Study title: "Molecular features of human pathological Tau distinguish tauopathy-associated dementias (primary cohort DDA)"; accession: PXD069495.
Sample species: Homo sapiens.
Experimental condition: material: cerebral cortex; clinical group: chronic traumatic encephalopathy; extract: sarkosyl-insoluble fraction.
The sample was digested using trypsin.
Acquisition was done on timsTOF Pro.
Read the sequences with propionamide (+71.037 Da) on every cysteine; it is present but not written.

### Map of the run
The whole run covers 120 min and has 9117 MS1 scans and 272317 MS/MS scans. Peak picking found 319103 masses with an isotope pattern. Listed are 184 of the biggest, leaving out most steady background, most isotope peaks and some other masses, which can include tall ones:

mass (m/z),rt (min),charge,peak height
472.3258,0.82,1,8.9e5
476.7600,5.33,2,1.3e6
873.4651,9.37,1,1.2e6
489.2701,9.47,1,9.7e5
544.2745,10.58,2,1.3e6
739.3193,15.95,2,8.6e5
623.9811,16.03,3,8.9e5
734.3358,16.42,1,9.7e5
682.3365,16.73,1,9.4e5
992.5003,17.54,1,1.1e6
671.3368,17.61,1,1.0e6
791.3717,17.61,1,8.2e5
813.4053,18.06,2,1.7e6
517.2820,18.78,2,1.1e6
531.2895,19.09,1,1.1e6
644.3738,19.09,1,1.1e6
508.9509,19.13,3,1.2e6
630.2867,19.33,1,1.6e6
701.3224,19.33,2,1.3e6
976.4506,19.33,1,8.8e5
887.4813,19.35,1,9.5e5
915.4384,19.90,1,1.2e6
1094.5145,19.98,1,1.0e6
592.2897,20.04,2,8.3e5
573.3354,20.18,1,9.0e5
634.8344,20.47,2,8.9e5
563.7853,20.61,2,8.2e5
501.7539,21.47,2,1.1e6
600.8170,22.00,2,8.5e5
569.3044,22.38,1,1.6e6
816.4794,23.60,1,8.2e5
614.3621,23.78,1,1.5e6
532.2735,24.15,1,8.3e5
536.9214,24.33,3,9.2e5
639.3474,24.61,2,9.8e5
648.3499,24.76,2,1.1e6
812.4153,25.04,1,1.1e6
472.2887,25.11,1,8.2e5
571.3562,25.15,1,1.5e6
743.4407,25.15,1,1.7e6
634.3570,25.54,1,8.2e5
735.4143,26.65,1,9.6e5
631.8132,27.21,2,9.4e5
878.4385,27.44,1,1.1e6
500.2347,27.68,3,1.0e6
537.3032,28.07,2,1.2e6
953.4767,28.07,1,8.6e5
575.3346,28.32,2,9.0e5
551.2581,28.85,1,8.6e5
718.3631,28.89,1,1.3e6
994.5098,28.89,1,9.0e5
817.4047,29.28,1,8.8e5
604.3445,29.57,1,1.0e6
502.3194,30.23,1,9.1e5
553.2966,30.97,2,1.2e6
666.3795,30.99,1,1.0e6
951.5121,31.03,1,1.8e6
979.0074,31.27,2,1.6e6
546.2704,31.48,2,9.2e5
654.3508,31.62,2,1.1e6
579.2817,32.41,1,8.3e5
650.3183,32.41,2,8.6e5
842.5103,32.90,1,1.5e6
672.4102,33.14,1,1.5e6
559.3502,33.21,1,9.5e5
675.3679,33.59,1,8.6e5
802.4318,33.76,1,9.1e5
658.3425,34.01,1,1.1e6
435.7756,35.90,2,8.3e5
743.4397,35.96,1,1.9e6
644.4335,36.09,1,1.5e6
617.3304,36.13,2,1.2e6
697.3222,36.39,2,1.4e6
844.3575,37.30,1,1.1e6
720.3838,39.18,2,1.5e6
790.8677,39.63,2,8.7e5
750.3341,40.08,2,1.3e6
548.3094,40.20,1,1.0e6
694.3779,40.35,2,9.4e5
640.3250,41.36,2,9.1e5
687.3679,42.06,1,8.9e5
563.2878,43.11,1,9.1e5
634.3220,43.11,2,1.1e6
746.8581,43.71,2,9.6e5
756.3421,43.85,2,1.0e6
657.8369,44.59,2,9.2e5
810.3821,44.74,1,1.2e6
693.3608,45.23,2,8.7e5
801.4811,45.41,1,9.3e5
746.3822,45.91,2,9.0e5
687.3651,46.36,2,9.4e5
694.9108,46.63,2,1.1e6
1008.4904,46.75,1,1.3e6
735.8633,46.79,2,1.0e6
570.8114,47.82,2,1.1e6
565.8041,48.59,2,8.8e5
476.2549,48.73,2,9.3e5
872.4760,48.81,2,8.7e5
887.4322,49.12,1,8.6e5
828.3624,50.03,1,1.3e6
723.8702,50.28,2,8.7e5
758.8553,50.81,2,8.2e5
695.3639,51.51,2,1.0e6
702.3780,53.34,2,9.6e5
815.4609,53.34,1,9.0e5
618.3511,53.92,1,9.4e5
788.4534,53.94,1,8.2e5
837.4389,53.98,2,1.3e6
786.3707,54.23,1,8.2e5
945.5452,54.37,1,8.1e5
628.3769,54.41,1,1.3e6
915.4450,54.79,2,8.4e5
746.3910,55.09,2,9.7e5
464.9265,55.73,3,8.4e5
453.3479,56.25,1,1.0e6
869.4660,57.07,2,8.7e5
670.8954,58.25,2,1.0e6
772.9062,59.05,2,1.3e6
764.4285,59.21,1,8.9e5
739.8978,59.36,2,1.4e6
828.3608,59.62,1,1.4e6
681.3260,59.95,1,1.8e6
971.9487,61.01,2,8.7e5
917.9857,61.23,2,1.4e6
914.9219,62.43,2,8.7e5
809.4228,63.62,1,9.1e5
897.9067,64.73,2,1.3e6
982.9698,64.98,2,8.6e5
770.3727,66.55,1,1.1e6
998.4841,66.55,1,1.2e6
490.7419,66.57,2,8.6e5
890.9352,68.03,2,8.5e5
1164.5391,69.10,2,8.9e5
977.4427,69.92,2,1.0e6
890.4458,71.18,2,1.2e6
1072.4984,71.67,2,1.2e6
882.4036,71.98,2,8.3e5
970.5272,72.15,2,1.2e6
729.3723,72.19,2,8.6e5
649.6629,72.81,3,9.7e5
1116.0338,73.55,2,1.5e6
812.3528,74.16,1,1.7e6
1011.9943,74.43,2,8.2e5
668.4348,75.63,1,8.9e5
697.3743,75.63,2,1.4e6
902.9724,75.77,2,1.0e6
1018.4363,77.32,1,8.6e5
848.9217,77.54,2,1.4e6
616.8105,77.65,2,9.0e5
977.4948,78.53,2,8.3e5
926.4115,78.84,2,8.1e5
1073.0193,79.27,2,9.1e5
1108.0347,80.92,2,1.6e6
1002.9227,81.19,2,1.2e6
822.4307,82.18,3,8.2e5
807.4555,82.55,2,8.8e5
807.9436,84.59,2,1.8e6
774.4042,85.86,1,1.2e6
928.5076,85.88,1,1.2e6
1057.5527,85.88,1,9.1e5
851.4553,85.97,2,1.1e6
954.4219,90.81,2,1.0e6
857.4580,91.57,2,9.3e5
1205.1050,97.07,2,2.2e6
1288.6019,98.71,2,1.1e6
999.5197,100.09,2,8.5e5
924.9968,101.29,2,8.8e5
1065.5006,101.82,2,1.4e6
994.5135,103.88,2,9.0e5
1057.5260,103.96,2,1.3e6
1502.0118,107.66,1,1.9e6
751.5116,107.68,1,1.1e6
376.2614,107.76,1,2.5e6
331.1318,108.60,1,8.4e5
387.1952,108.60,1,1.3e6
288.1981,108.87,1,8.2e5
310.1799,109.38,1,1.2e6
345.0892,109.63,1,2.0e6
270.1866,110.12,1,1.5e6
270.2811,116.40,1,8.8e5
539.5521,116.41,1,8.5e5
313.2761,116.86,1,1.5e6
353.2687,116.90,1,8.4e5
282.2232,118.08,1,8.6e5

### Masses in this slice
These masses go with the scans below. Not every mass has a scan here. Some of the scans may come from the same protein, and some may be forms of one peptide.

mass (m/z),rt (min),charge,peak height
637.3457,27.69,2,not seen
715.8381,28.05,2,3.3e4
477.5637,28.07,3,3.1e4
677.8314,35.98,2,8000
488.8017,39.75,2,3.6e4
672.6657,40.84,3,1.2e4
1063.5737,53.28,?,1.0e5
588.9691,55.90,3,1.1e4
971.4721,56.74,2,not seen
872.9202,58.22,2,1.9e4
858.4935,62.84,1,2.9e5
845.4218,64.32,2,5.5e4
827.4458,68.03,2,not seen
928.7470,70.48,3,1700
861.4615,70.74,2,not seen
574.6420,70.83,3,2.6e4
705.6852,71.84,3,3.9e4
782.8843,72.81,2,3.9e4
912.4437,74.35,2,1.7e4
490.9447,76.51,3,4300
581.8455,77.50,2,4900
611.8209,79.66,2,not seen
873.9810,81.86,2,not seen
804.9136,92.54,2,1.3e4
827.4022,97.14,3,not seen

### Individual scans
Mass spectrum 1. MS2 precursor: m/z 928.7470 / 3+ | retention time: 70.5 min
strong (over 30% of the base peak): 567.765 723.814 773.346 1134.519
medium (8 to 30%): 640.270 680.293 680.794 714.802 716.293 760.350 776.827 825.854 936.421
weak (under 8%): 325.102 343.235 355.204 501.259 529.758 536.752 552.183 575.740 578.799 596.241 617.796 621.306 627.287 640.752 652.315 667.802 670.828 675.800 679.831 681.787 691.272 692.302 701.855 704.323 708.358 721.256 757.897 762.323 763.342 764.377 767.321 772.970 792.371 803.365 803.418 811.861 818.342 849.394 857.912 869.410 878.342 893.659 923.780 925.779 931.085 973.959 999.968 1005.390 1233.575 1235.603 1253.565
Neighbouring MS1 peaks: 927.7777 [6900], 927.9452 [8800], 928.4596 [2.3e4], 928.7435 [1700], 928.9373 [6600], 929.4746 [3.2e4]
Plausible peptides:
#1 KSDCGEWQWSVCVPTSGDCGLGTR | 0.90
Source protein: Pleiotrophin (PTN, P21246)
Peak labels: y11 1134.519; y11^2+ 567.765; b13^2+ 825.854; b11-NH3^2+ 680.794; b11-H2O^2+ 680.293; y9 936.421; b6 691.272; y12 1233.575; b12-H2O^2+ 767.321; y8 849.394; y13^2+ 704.323; y7 792.371; b9^2+ 596.241

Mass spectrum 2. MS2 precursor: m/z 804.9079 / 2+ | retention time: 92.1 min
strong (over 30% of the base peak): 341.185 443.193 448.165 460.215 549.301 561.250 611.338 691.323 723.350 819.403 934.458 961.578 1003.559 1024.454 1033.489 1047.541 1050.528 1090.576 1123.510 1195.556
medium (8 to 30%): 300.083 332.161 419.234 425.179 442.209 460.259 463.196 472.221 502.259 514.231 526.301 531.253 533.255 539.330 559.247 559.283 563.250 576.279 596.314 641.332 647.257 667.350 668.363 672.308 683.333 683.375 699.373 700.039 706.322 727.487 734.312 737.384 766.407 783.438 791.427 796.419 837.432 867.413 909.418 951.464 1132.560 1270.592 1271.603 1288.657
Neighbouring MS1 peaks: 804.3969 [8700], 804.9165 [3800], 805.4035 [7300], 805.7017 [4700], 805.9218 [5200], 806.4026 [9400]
Plausible peptides:
#1 NANLYFLDVVQQAN | 0.90
Source protein: Exocyst complex component 5 (EXOC5, O00471)
Peak labels: b6 723.350; b9 1050.528; b7-NH3 819.403; y4 460.215; b9-NH3 1033.489; y4-NH3 443.193; b5 576.279; y6-NH3 641.332; y5 559.283; b5-NH3 559.247; b6-NH3 706.322; b8 951.464; b10-NH3 1132.560; y3 332.161

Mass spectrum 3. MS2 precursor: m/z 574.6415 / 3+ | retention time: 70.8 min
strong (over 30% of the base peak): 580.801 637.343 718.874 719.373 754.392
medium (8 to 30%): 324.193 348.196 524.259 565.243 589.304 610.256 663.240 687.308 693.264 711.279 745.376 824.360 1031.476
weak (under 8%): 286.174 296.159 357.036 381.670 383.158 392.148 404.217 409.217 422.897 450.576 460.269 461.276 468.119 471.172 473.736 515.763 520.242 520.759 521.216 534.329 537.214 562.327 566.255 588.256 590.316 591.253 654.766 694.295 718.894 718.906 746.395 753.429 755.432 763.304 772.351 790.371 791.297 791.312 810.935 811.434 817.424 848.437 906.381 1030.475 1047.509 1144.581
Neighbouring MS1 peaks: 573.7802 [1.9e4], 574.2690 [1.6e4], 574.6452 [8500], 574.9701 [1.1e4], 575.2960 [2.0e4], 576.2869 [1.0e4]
Plausible peptides:
#1 TLAYIITELDERER | 0.99
Source protein: V-type proton ATPase subunit D (ATP6V1D, Q9Y5K8)
Peak labels: y12^2+ 754.392; y9^2+ 580.801; y11^2+ 13C 719.373; y10^2+ 637.343; y11^2+ 718.874; y5-NH3 687.308; y4 589.304; y8^2+ 524.259; y13^2+ 13C 811.434; b3 286.174; y8-NH3 1030.475; y13^2+ 810.935; y6^2+ 409.217; y7^2+ 473.736; y8 1047.509; int LAYI 461.276; y6 817.424; b5 562.327; a5 534.329; y3 460.269

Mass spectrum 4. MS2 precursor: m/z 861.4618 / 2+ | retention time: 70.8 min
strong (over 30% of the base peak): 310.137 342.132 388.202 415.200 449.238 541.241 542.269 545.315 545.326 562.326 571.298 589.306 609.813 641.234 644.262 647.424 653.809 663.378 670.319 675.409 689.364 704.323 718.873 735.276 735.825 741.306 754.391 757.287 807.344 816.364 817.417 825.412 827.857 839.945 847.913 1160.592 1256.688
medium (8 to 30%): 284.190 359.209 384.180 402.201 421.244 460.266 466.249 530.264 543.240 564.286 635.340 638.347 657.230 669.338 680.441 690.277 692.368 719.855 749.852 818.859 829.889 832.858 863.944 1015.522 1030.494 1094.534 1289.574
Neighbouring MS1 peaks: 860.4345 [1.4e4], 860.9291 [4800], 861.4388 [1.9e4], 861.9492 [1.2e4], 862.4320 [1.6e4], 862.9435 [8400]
The same neutral mass as scan 3, at another charge and at about the same time. Recurring here: scan 3's b5, y3, y4, y6, y11^2+ and y12^2+.
Plausible peptides:
#1 TLAYIITELDERER | 0.99
Source protein: V-type proton ATPase subunit D (ATP6V1D, Q9Y5K8)
Peak labels: y4 589.306; b4 449.238; b6 675.409; y11^2+ 718.873; y6 817.417; y9 1160.592; b5 562.326; y12^2+ 754.391; y4-H2O 571.298; a4 421.244; y3 460.266

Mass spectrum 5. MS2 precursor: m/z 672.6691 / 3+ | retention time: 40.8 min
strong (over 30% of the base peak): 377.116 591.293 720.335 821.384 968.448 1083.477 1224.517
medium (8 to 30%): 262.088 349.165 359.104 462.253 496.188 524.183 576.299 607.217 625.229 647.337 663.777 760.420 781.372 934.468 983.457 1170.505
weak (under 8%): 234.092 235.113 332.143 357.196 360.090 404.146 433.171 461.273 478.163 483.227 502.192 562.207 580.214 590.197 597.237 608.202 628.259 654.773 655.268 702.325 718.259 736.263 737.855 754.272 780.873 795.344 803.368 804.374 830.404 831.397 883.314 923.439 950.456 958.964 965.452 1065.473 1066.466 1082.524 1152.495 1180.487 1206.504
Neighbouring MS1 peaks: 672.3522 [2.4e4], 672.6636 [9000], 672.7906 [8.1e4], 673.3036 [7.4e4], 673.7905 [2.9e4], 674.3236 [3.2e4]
Plausible peptides:
#1 VAWVSHDSTVCLADADKK | 0.99
Source protein: Actin-related protein 2/3 complex subunit 1B (ARPC1B, O15143)
Peak labels: y6 647.337; y8 934.468; y7 760.420; y14^2+ 13C 781.372; y5 576.299; b9 983.457; y17^2+ 958.964; y16^2+ 923.439; b9-H2O 965.452; y4 461.273; y14^2+ 780.873; y15^2+ 830.404; b3 357.196; b10 1082.524; b9-H2O^2+ 483.227; y17-NH3^2+ 950.456
Looks chimeric with: CSDFTEEICR, 2+, precursor 672.79. Ions: y2 349.165; b3 377.116; y3 462.253; b4 524.183; y4 591.293; b5 625.229; y5 720.335; b6 754.272; y6 821.384; b7 883.314; y7 968.448; y8 1083.477; y9 1170.505

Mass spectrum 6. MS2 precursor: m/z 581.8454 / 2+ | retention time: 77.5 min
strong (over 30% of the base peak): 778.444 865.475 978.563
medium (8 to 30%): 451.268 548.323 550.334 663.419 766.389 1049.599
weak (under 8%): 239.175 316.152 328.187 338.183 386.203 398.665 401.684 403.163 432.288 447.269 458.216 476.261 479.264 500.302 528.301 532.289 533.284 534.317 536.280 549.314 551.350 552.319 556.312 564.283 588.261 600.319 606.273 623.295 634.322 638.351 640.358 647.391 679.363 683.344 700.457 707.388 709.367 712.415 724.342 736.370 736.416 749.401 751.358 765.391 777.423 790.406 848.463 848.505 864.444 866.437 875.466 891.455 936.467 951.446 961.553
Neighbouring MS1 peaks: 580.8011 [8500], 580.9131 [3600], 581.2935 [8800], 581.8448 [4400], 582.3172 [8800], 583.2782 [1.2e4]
Plausible peptides:
#1 LAISDLVIYR | 0.99
Source protein: Zinc finger FYVE domain-containing protein 1 (ZFYVE1, Q9HBF4)
Peak labels: y7 865.475; y8 978.563; y6 778.444; y5 663.419; y4 550.334; y3 451.268; y9 1049.599; int ISD 316.152; y2 338.183; b7 712.415; y7-NH3 848.463; int DLV 328.187

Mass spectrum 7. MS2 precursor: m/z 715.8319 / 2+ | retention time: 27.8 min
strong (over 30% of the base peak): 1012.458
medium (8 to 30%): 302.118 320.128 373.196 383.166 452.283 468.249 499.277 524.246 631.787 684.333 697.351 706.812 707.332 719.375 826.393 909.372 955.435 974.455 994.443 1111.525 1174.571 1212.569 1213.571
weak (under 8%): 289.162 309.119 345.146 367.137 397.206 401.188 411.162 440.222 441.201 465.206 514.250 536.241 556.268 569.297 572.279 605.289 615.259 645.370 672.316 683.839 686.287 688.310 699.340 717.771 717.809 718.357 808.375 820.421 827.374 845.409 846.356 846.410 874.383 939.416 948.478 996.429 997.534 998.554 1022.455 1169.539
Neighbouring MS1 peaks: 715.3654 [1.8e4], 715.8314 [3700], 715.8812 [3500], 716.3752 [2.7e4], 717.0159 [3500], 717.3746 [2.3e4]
Plausible peptides:
#1 SMTVGEEQTASYK | 0.99
Source protein: Isoform 3 of Microtubule-associated protein 4 (MAP4, P27816-3)
Peak labels: y9 1012.458; b3 320.128; y8 955.435; y7 826.393; y10 1111.525; y11 13C 1213.571; p-H2O^2+ 706.812; y11 1212.569; b3-H2O 302.118; y4 468.249; y9-H2O 994.443; y6 697.351; y5 569.297; y7-H2O 808.375; y3 397.206; b4-H2O 401.188; y12^2+ 672.316; y10^2+ 556.268

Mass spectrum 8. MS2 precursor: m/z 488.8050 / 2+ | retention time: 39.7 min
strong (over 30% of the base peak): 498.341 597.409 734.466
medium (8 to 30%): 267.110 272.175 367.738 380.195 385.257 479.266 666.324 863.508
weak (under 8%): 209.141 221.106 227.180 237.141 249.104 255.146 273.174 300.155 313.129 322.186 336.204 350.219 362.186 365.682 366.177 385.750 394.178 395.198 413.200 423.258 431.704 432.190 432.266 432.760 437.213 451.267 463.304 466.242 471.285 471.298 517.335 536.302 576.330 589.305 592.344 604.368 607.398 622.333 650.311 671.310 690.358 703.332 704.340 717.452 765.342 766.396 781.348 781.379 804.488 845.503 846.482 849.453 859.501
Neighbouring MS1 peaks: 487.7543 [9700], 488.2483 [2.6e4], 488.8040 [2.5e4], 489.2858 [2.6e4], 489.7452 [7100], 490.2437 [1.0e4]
Plausible peptides:
#1 IEHVIIPR | 0.99
Source protein: V-type proton ATPase subunit D (ATP6V1D, Q9Y5K8)
Peak labels: y5 597.409; y4 498.341; y6 734.466; b3 380.195; y6^2+ 367.738; y3 385.257; y7 863.508; y2 272.175; b4 479.266; int EH 267.110; b3-H2O 362.186; b5 592.344; y7-H2O^2+ 423.258; y2-NH3 255.146; int HVI 350.219; y6-NH3 717.452; int EHV 366.177; y7-H2O 845.503; a4 451.267; y7^2+ 432.266; int HVII 463.304; y7-NH3 846.482

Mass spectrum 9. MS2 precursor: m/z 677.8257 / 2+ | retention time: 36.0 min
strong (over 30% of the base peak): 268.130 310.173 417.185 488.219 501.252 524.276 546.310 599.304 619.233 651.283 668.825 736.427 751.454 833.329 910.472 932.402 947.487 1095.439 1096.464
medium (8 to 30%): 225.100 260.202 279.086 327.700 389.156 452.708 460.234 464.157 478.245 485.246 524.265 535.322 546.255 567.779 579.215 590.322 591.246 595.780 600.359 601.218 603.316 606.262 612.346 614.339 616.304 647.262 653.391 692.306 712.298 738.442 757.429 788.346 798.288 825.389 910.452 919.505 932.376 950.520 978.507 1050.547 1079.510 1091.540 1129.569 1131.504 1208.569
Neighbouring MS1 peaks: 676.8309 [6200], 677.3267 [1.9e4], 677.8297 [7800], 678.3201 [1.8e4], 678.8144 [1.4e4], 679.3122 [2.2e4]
Plausible peptides:
#1 GYSHCVDVYIK | 0.99
Source protein: Exocyst complex component 5 (EXOC5, O00471)
Peak labels: b7 833.329; p-H2O^2+ 668.825; b8 932.402; b5 619.233; y7 910.472; y6 736.427; b9 1095.439; y5-H2O^2+ 310.173; int CVDV 488.219; y8^2+ 524.265; y9^2+ 567.779; b5-H2O 601.218; b10-H2O^2+ 595.780

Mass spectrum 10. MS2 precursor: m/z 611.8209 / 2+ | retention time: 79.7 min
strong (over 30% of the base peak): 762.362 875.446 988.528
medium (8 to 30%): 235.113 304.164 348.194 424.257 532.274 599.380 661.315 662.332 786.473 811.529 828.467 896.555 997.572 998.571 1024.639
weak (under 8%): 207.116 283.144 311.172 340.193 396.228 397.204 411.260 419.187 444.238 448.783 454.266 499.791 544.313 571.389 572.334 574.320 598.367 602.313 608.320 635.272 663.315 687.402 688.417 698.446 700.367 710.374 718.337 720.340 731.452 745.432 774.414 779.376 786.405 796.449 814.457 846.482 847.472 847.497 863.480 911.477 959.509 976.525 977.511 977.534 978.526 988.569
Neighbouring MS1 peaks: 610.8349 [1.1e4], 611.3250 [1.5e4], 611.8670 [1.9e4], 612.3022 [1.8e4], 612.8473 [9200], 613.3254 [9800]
Plausible peptides:
#1 AYIITELDER | 0.99
Source protein: V-type proton ATPase subunit D (ATP6V1D, Q9Y5K8)
Peak labels: y6 762.362; y7 875.446; y8 988.528; y5 661.315; y2 304.164; y4 532.274; b3 348.194; a2 207.116; y3 419.187; b5-H2O 544.313

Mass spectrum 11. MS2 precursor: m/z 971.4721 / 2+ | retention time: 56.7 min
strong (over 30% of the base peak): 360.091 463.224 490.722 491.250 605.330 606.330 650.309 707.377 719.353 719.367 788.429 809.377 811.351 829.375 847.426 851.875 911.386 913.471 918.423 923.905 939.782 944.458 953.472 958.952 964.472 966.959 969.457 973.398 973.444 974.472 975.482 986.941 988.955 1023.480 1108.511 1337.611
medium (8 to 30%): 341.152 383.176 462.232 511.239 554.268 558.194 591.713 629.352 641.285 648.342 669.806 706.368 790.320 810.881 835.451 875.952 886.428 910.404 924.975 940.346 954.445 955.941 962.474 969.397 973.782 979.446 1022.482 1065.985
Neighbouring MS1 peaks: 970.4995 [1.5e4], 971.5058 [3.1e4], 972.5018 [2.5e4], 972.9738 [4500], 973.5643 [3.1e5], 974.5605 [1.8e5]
Plausible peptides:
#1 GLVSTFTQSCQGSLSEAR | 0.90
Source protein: Kinesin-like protein KIFC2 (KIFC2, Q96AC6)
Peak labels: y10 1108.511; y12 1337.611; y7 719.367; y8 847.426; b6 605.330; y9^2+ 511.239; y16^2+ 886.428; p-H2O^2+ 962.474; y4 462.232; b7 706.368

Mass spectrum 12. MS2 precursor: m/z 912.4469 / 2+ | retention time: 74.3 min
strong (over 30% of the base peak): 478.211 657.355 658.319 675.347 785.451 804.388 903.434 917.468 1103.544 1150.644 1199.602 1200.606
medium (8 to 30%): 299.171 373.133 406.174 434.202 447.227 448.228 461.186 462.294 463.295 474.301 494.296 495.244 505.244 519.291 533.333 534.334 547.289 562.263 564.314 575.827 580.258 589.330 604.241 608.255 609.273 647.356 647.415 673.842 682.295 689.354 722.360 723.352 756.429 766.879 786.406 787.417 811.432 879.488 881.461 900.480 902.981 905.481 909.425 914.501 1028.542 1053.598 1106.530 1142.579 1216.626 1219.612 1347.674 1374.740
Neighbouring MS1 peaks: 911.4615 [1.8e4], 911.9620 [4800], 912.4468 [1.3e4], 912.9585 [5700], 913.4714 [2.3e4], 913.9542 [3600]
Plausible peptides:
#1 QYWFGNQDPVDTVVR | 0.99
Source protein: Zinc finger FYVE domain-containing protein 1 (ZFYVE1, Q9HBF4)
Peak labels: y7 785.451; p-H2O^2+ 903.434; b3 478.211; y11 13C 1200.606; y11 1199.602; y13^2+ 766.879; y5 589.330; y8 900.480; y9 1028.542; y10 1142.579; b3-NH3 461.186; b4-NH3 608.255; y4 474.301; y12^2+ 673.842; b5 682.295
Looks chimeric with: VQAM(+15.99)YIWIDGTGEGLR, 2+, precursor 912.95. Ions: b3 299.171; b5 609.273; y7 689.354; b6 722.360; y8 804.388; y9 917.468; y10 1103.544; y11 1216.626

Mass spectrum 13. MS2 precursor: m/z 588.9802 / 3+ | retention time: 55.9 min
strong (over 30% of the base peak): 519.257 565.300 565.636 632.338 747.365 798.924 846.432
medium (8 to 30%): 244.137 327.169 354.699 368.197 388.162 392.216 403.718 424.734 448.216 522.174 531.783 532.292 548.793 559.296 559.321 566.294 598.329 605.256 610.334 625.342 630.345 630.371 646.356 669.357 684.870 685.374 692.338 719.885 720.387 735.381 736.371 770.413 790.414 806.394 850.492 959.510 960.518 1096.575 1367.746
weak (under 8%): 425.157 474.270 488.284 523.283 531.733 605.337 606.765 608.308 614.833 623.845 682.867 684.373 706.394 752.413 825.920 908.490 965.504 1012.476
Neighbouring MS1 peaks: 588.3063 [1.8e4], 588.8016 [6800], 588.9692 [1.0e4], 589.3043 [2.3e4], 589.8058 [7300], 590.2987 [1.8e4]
Plausible peptides:
#1 APGTAGTLHLVDLAGSER | 0.99
Source protein: Kinesin-like protein KIFC2 (KIFC2, Q96AC6)
Peak labels: y8 846.432; y7 747.365; y16^2+ 798.924; y17^3+ 13C 565.636; y6 632.338; y5 519.257; y17^3+ 565.300; y4 448.216; y9 13C 960.518; y9 959.510; y15^2+ 770.413; y14^2+ 13C 720.387; y14^2+ 719.885; y10 1096.575; y10^2+ 548.793; b8 669.357; y16-NH3^2+ 790.414; b9^2+ 403.718; b4 327.169; y13 1367.746; y11^2+ 605.337; b13^2+ 623.845; b13-H2O^2+ 614.833; y13^2+ 684.373

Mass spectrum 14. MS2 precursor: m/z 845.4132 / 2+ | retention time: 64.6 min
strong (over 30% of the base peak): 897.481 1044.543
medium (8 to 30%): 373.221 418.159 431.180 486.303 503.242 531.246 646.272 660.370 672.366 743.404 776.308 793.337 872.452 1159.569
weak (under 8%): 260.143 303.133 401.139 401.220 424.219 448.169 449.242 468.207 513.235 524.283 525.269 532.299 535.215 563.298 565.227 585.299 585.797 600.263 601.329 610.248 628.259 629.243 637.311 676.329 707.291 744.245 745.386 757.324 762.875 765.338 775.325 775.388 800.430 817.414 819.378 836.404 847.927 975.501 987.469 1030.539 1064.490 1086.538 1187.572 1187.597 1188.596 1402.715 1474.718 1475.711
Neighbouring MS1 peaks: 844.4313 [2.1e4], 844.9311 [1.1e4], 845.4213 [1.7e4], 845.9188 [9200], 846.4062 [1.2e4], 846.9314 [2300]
Plausible peptides:
#1 SQSDLDFPGAADIPTR | 0.99
Source protein: Isoform 3 of Microtubule-associated protein 4 (MAP4, P27816-3)
Peak labels: y9 897.481; y10 1044.543; y3 373.221; b7 793.337; y4 486.303; b6 646.272; y11 1159.569; b5 531.246; y6 672.366; b4 418.159; b7-NH3 776.308; int SDLD 431.180; y7 743.404; y8 800.430; b7-H2O 775.325; b6-NH3 629.243; a7 765.338; y5 601.329; p-H2O^2+ 836.404; b3 303.133; b6-H2O 628.259; y14 13C 1475.711; y9^2+ 449.242; y14 1474.718; int PGAADI 525.269; b5-H2O 513.235

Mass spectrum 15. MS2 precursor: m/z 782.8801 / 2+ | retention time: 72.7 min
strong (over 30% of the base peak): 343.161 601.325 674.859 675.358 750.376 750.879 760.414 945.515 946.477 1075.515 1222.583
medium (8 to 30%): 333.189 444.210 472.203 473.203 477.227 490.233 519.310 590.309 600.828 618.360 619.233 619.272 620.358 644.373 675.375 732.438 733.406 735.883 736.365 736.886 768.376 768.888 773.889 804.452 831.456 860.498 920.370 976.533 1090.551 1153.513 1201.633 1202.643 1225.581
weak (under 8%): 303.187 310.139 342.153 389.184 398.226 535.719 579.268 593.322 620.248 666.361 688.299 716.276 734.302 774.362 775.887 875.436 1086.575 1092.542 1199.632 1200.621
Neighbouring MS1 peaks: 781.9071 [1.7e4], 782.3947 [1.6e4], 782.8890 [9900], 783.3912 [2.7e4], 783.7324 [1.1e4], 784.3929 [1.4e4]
Plausible peptides:
#1 NDIFEDAGILCQR | 0.99
Source protein: Exocyst complex component 5 (EXOC5, O00471)
Peak labels: y10 1222.583; b3 343.161; y8 946.477; y6 760.414; y9 1075.515; y4 590.309; y3 477.227; b4 490.233; b4-NH3 473.203; y7 831.456; b5 619.272; b6 734.302; b6-H2O 716.276; p-NH3^2+ 774.362

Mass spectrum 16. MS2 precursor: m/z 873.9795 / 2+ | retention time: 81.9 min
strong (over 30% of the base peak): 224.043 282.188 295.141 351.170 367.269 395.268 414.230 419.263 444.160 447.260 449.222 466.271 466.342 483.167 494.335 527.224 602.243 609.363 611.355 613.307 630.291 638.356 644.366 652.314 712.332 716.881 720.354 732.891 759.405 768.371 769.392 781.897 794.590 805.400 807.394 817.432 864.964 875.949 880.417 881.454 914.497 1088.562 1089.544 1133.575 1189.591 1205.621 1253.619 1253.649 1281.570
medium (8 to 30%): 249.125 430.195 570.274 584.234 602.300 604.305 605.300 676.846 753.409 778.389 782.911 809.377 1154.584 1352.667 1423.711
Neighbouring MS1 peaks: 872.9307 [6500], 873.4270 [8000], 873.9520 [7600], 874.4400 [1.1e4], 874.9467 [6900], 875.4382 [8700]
Plausible peptides:
#1 LPIAVN(+0.98)GSLIYGVCAGK | 0.98
Source protein: Glutamyl-tRNA(Gln) amidotransferase subunit B, mitochondrial (GATB, O75879)
Peak labels: b4 395.268; y12 1253.619; b5 494.335; y7 768.371; y4 449.222; y16^2+ 817.432; a4 367.269; p-H2O^2+ 864.964; int LIYG 447.260; y8 881.454; b6 609.363; a5 466.342; b8 753.409; y13 1352.667; y14 1423.711; y6 605.300; y13^2+ 676.846

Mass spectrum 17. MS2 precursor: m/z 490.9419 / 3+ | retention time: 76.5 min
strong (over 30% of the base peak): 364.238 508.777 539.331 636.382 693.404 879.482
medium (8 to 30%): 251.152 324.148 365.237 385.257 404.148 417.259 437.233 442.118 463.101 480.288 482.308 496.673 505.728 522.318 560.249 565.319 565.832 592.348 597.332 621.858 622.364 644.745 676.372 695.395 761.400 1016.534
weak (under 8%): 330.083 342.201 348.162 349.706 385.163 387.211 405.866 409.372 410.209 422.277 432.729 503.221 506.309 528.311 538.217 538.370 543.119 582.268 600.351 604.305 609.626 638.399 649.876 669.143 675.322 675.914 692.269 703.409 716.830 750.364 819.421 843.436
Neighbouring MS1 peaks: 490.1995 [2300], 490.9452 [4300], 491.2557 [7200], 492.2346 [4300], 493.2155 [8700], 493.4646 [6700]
Plausible peptides:
#1 DLLLHWGPGPPIR | 0.90
Source protein: Kinesin-like protein KIFC2 (KIFC2, Q96AC6)
Peak labels: y7 693.404; y8 879.482; y6 636.382; y5 539.331; y9^2+ 508.777; y3 385.257; y4 482.308; int LH 251.152; y11^2+ 13C 622.364; y11^2+ 621.858; y10^2+ 565.319; y9 1016.534; y7-NH3 676.372; int HW 324.148; b5 592.348; b3 342.201

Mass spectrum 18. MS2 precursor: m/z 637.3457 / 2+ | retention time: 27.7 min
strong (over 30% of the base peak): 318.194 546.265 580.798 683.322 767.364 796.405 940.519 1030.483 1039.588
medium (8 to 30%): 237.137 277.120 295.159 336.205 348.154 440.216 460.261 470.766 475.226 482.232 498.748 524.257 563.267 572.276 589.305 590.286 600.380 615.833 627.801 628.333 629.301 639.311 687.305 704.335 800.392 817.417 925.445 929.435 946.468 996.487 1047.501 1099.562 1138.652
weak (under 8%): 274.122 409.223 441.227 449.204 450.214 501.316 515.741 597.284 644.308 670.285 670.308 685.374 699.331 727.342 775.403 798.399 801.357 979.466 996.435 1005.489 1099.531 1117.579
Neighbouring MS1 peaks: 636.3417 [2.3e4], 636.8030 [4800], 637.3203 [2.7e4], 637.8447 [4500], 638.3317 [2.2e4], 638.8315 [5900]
Relative to scan 3, this peptide measures about 448.23 Da lighter. The peaks in common include that scan's y3, y4, y6, y8, y8^2+ and y9^2+.
Plausible peptides:
#1 IITELDERER | 0.99
Source protein: V-type proton ATPase subunit D (ATP6V1D, Q9Y5K8)
Peak labels: y8-NH3 1030.483; y9^2+ 580.798; b7-H2O 796.405; y8 1047.501; p-H2O^2+ 628.333; y6-NH3 800.392; y4 589.305; y8^2+ 524.257; y5-NH3 687.305; y4-NH3 572.276; y6 817.417; y7 946.468; y7-NH3 929.435; y5 704.335; y3 460.261; b9 1099.562; b6 685.374; y8-NH3^2+ 515.741

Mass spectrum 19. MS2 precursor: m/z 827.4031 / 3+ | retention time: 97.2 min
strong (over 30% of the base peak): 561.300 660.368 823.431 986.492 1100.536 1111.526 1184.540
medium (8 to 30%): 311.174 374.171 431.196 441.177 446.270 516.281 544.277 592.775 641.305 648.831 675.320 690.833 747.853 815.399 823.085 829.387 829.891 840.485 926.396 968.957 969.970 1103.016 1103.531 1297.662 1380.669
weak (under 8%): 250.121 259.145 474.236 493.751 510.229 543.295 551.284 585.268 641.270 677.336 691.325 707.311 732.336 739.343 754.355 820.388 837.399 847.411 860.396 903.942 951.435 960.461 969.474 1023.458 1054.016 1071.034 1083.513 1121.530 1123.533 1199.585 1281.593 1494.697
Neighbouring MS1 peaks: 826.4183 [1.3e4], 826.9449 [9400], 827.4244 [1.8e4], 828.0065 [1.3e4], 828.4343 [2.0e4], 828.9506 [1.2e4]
Plausible peptides:
#1 FGELLNHTGMLGEMQSVSVSSTR | 0.45
Source protein: Isoform 2 of Glutamine and serine-rich protein 1 (QSER1, Q2KHR3-2), if the peptide is right
Peak labels: b10 1100.536; b15^2+ 829.891; y14-NH3^2+ 747.853; y13 1380.669; y13^2+ 690.833; b21^2+ 1103.016; b9 969.474; y17^2+ 903.942; y2-NH3 259.145; y14-NH3 1494.697; b10-NH3 1083.513; b13-H2O^2+ 691.325

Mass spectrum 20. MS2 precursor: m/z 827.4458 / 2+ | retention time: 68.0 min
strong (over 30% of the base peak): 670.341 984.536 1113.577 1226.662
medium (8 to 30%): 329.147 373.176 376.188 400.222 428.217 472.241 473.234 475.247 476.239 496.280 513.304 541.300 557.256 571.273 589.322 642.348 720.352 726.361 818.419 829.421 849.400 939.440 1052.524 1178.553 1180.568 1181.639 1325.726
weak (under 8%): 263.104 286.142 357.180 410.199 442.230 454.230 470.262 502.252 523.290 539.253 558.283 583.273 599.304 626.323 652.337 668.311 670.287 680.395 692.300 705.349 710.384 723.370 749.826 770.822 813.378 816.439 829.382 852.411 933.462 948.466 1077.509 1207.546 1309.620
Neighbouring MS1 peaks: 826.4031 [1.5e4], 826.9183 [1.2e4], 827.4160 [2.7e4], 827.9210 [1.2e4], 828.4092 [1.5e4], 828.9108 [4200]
Plausible peptides:
#1 AAGEVLEPANLLAEEK | 0.90
Source protein: V-type proton ATPase subunit D (ATP6V1D, Q9Y5K8)
Peak labels: y9 984.536; b7 670.341; y11 1226.662; y10 1113.577; b5 428.217; b6 541.300; b4 329.147; a6 513.304; y12 1325.726; a7 642.348; y4 476.239; y5 589.322; p-H2O^2+ 818.419; a5 400.222; int GEV 286.142; int AGEV 357.180; b5-H2O 410.199; b7-H2O 652.337; b6-H2O 523.290; y7 816.439
Looks chimeric with: ETLEQLSEFNDSLK, 2+, precursor 826.91. Ions: y6 723.370; y7 852.411; y8 939.440; y9 1052.524; b9 1077.509; y11 1309.620

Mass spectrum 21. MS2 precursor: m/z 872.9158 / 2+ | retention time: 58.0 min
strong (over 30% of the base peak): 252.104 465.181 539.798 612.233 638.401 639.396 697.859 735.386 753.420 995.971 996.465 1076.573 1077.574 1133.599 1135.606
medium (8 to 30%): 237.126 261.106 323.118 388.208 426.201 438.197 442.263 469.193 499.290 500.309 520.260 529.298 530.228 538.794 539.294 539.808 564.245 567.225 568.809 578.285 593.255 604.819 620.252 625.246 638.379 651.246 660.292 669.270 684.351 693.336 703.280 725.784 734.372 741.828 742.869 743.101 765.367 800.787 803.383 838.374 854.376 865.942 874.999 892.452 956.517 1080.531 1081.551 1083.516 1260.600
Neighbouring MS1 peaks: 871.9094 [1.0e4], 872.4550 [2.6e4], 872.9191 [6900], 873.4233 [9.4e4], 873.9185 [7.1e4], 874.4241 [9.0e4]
Plausible peptides:
#1 TYSMEGPPEDPGIVPR | 0.90
Source protein: Kinesin-like protein KIFC2 (KIFC2, Q96AC6)
Peak labels: y6 638.401; y11 1133.599; y10 13C 1077.574; y10 1076.573; b4-H2O 465.181; b5 612.233; y7 753.420; b6-H2O 651.246; int PPEDPG 593.255; a2 237.126; y10^2+ 538.794

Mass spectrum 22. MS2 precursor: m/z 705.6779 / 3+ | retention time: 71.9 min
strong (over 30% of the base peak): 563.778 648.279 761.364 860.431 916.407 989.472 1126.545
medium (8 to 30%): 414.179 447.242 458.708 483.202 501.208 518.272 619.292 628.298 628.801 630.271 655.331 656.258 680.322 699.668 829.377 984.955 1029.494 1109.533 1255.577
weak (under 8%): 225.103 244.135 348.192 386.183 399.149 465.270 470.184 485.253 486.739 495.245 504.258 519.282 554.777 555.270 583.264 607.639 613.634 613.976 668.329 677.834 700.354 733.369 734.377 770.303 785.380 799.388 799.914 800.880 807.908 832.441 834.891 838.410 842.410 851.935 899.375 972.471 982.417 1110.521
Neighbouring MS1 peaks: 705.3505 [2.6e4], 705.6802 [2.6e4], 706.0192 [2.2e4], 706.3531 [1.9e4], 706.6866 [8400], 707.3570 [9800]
Plausible peptides:
#1 (+42.01)-AYHSFLVEPISCHAWNK | 0.99
Source protein: Actin-related protein 2/3 complex subunit 1B (ARPC1B, O15143)
Peak labels: b6 761.364; y7 916.407; y9^2+ 563.778; b8 989.472; y9 1126.545; b5 648.279; b7 860.431; b5-H2O 630.271; b4 501.208; b3 414.179; y5 655.331; y10-H2O^2+ 619.292; y4 518.272; y6 829.377; y8 1029.494; int PISCHA 680.322; b4-H2O 483.202; p-H2O^3+ 699.668; y10^2+ 13C 628.801; y10 1255.577; y7^2+ 458.708; b16^2+ 984.955; y10^2+ 628.298; int SCHA 470.184; y13^2+ 807.908; y9-NH3^2+ 555.270; y12^2+ 734.377; int SFL 348.192; y7-NH3 899.375; a3 386.183; b14^2+ 834.891; y11^2+ 677.834; b8^2+ 495.245; b7-H2O 842.410; y9-H2O^2+ 554.777; a6 733.369; int HSFL 485.253; y15^3+ 613.634

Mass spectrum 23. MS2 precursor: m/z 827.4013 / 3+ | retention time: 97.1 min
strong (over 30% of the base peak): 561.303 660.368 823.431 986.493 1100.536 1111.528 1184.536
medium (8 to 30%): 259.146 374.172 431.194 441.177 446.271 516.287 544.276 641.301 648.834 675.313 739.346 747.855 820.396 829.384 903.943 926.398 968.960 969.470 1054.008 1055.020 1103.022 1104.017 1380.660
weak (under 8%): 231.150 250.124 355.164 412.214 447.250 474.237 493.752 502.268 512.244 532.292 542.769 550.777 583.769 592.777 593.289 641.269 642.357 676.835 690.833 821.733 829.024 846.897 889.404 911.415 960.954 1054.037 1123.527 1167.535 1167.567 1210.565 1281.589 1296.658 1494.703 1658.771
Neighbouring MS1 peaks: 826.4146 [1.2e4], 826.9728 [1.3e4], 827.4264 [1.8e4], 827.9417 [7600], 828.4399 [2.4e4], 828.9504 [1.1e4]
Plausible peptides:
#1 FGELLNHTGMLGEMQSVSVSSTR | 0.85
Source protein: Isoform 2 of Glutamine and serine-rich protein 1 (QSER1, Q2KHR3-2)
Peak labels: b10 1100.536; b9 969.470; y14-NH3^2+ 747.855; y13 1380.660; y17^2+ 903.943; b21^2+ 1103.022; y14-NH3 1494.703; y13^2+ 690.833; p-NH3^3+ 821.733; y11 1210.565; y18^2+ 960.954; b15 1658.771

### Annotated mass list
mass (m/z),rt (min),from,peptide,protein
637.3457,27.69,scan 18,IITELDERER,ATP6V1D
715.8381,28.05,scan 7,SMTVGEEQTASYK,MAP4
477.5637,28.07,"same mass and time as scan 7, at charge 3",SMTVGEEQTASYK,MAP4
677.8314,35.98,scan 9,GYSHCVDVYIK,EXOC5
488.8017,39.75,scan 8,IEHVIIPR,ATP6V1D
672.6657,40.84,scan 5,VAWVSHDSTVCLADADKK,ARPC1B
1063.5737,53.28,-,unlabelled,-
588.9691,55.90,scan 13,APGTAGTLHLVDLAGSER,KIFC2
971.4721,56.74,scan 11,GLVSTFTQSCQGSLSEAR,KIFC2
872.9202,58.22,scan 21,TYSMEGPPEDPGIVPR,KIFC2
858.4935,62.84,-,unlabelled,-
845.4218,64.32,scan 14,SQSDLDFPGAADIPTR,MAP4
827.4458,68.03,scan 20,AAGEVLEPANLLAEEK,ATP6V1D
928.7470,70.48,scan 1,KSDCGEWQWSVCVPTSGDCGLGTR,PTN
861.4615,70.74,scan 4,TLAYIITELDERER,ATP6V1D
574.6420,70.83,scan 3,TLAYIITELDERER,ATP6V1D
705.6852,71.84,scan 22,(+42.01)-AYHSFLVEPISCHAWNK,ARPC1B
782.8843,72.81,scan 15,NDIFEDAGILCQR,EXOC5
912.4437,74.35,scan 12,QYWFGNQDPVDTVVR,ZFYVE1
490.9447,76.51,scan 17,DLLLHWGPGPPIR,KIFC2
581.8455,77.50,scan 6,LAISDLVIYR,ZFYVE1
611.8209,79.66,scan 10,AYIITELDER,ATP6V1D
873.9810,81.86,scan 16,LPIAVN(+0.98)GSLIYGVCAGK,GATB
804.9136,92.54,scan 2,NANLYFLDVVQQAN,EXOC5
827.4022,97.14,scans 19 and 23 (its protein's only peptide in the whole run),FGELLNHTGMLGEMQSVSVSSTR,QSER1 (rests on one peptide)

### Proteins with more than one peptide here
- Scans 2, 9 and 15: 3 peptides of Exocyst complex component 5 (EXOC5, O00471). These scans cover residues 224-234, 244-256 and 477-490 of its 708 residues.
- Scans 3, 4, 8, 10, 18 and 20: 5 peptides of V-type proton ATPase subunit D (ATP6V1D, Q9Y5K8). These scans cover residues 172-179, 183-196 and 225-240 of its 247 residues.
- Scans 5 and 22: 2 peptides of Actin-related protein 2/3 complex subunit 1B (ARPC1B, O15143). These scans cover residues 2-18 and 217-234 of its 372 residues.
- Scans 6 and 12: 2 peptides of Zinc finger FYVE domain-containing protein 1 (ZFYVE1, Q9HBF4). These scans cover residues 257-266 and 522-536 of its 777 residues.
- Scans 7 and 14: 2 peptides of Isoform 3 of Microtubule-associated protein 4 (MAP4, P27816-3). These scans cover residues 159-174 and 356-368 of its 539 residues.
- Scans 11, 13, 17 and 21: 4 peptides of Kinesin-like protein KIFC2 (KIFC2, Q96AC6). These scans cover residues 255-267, 352-369, 491-506 and 616-633 of its 838 residues.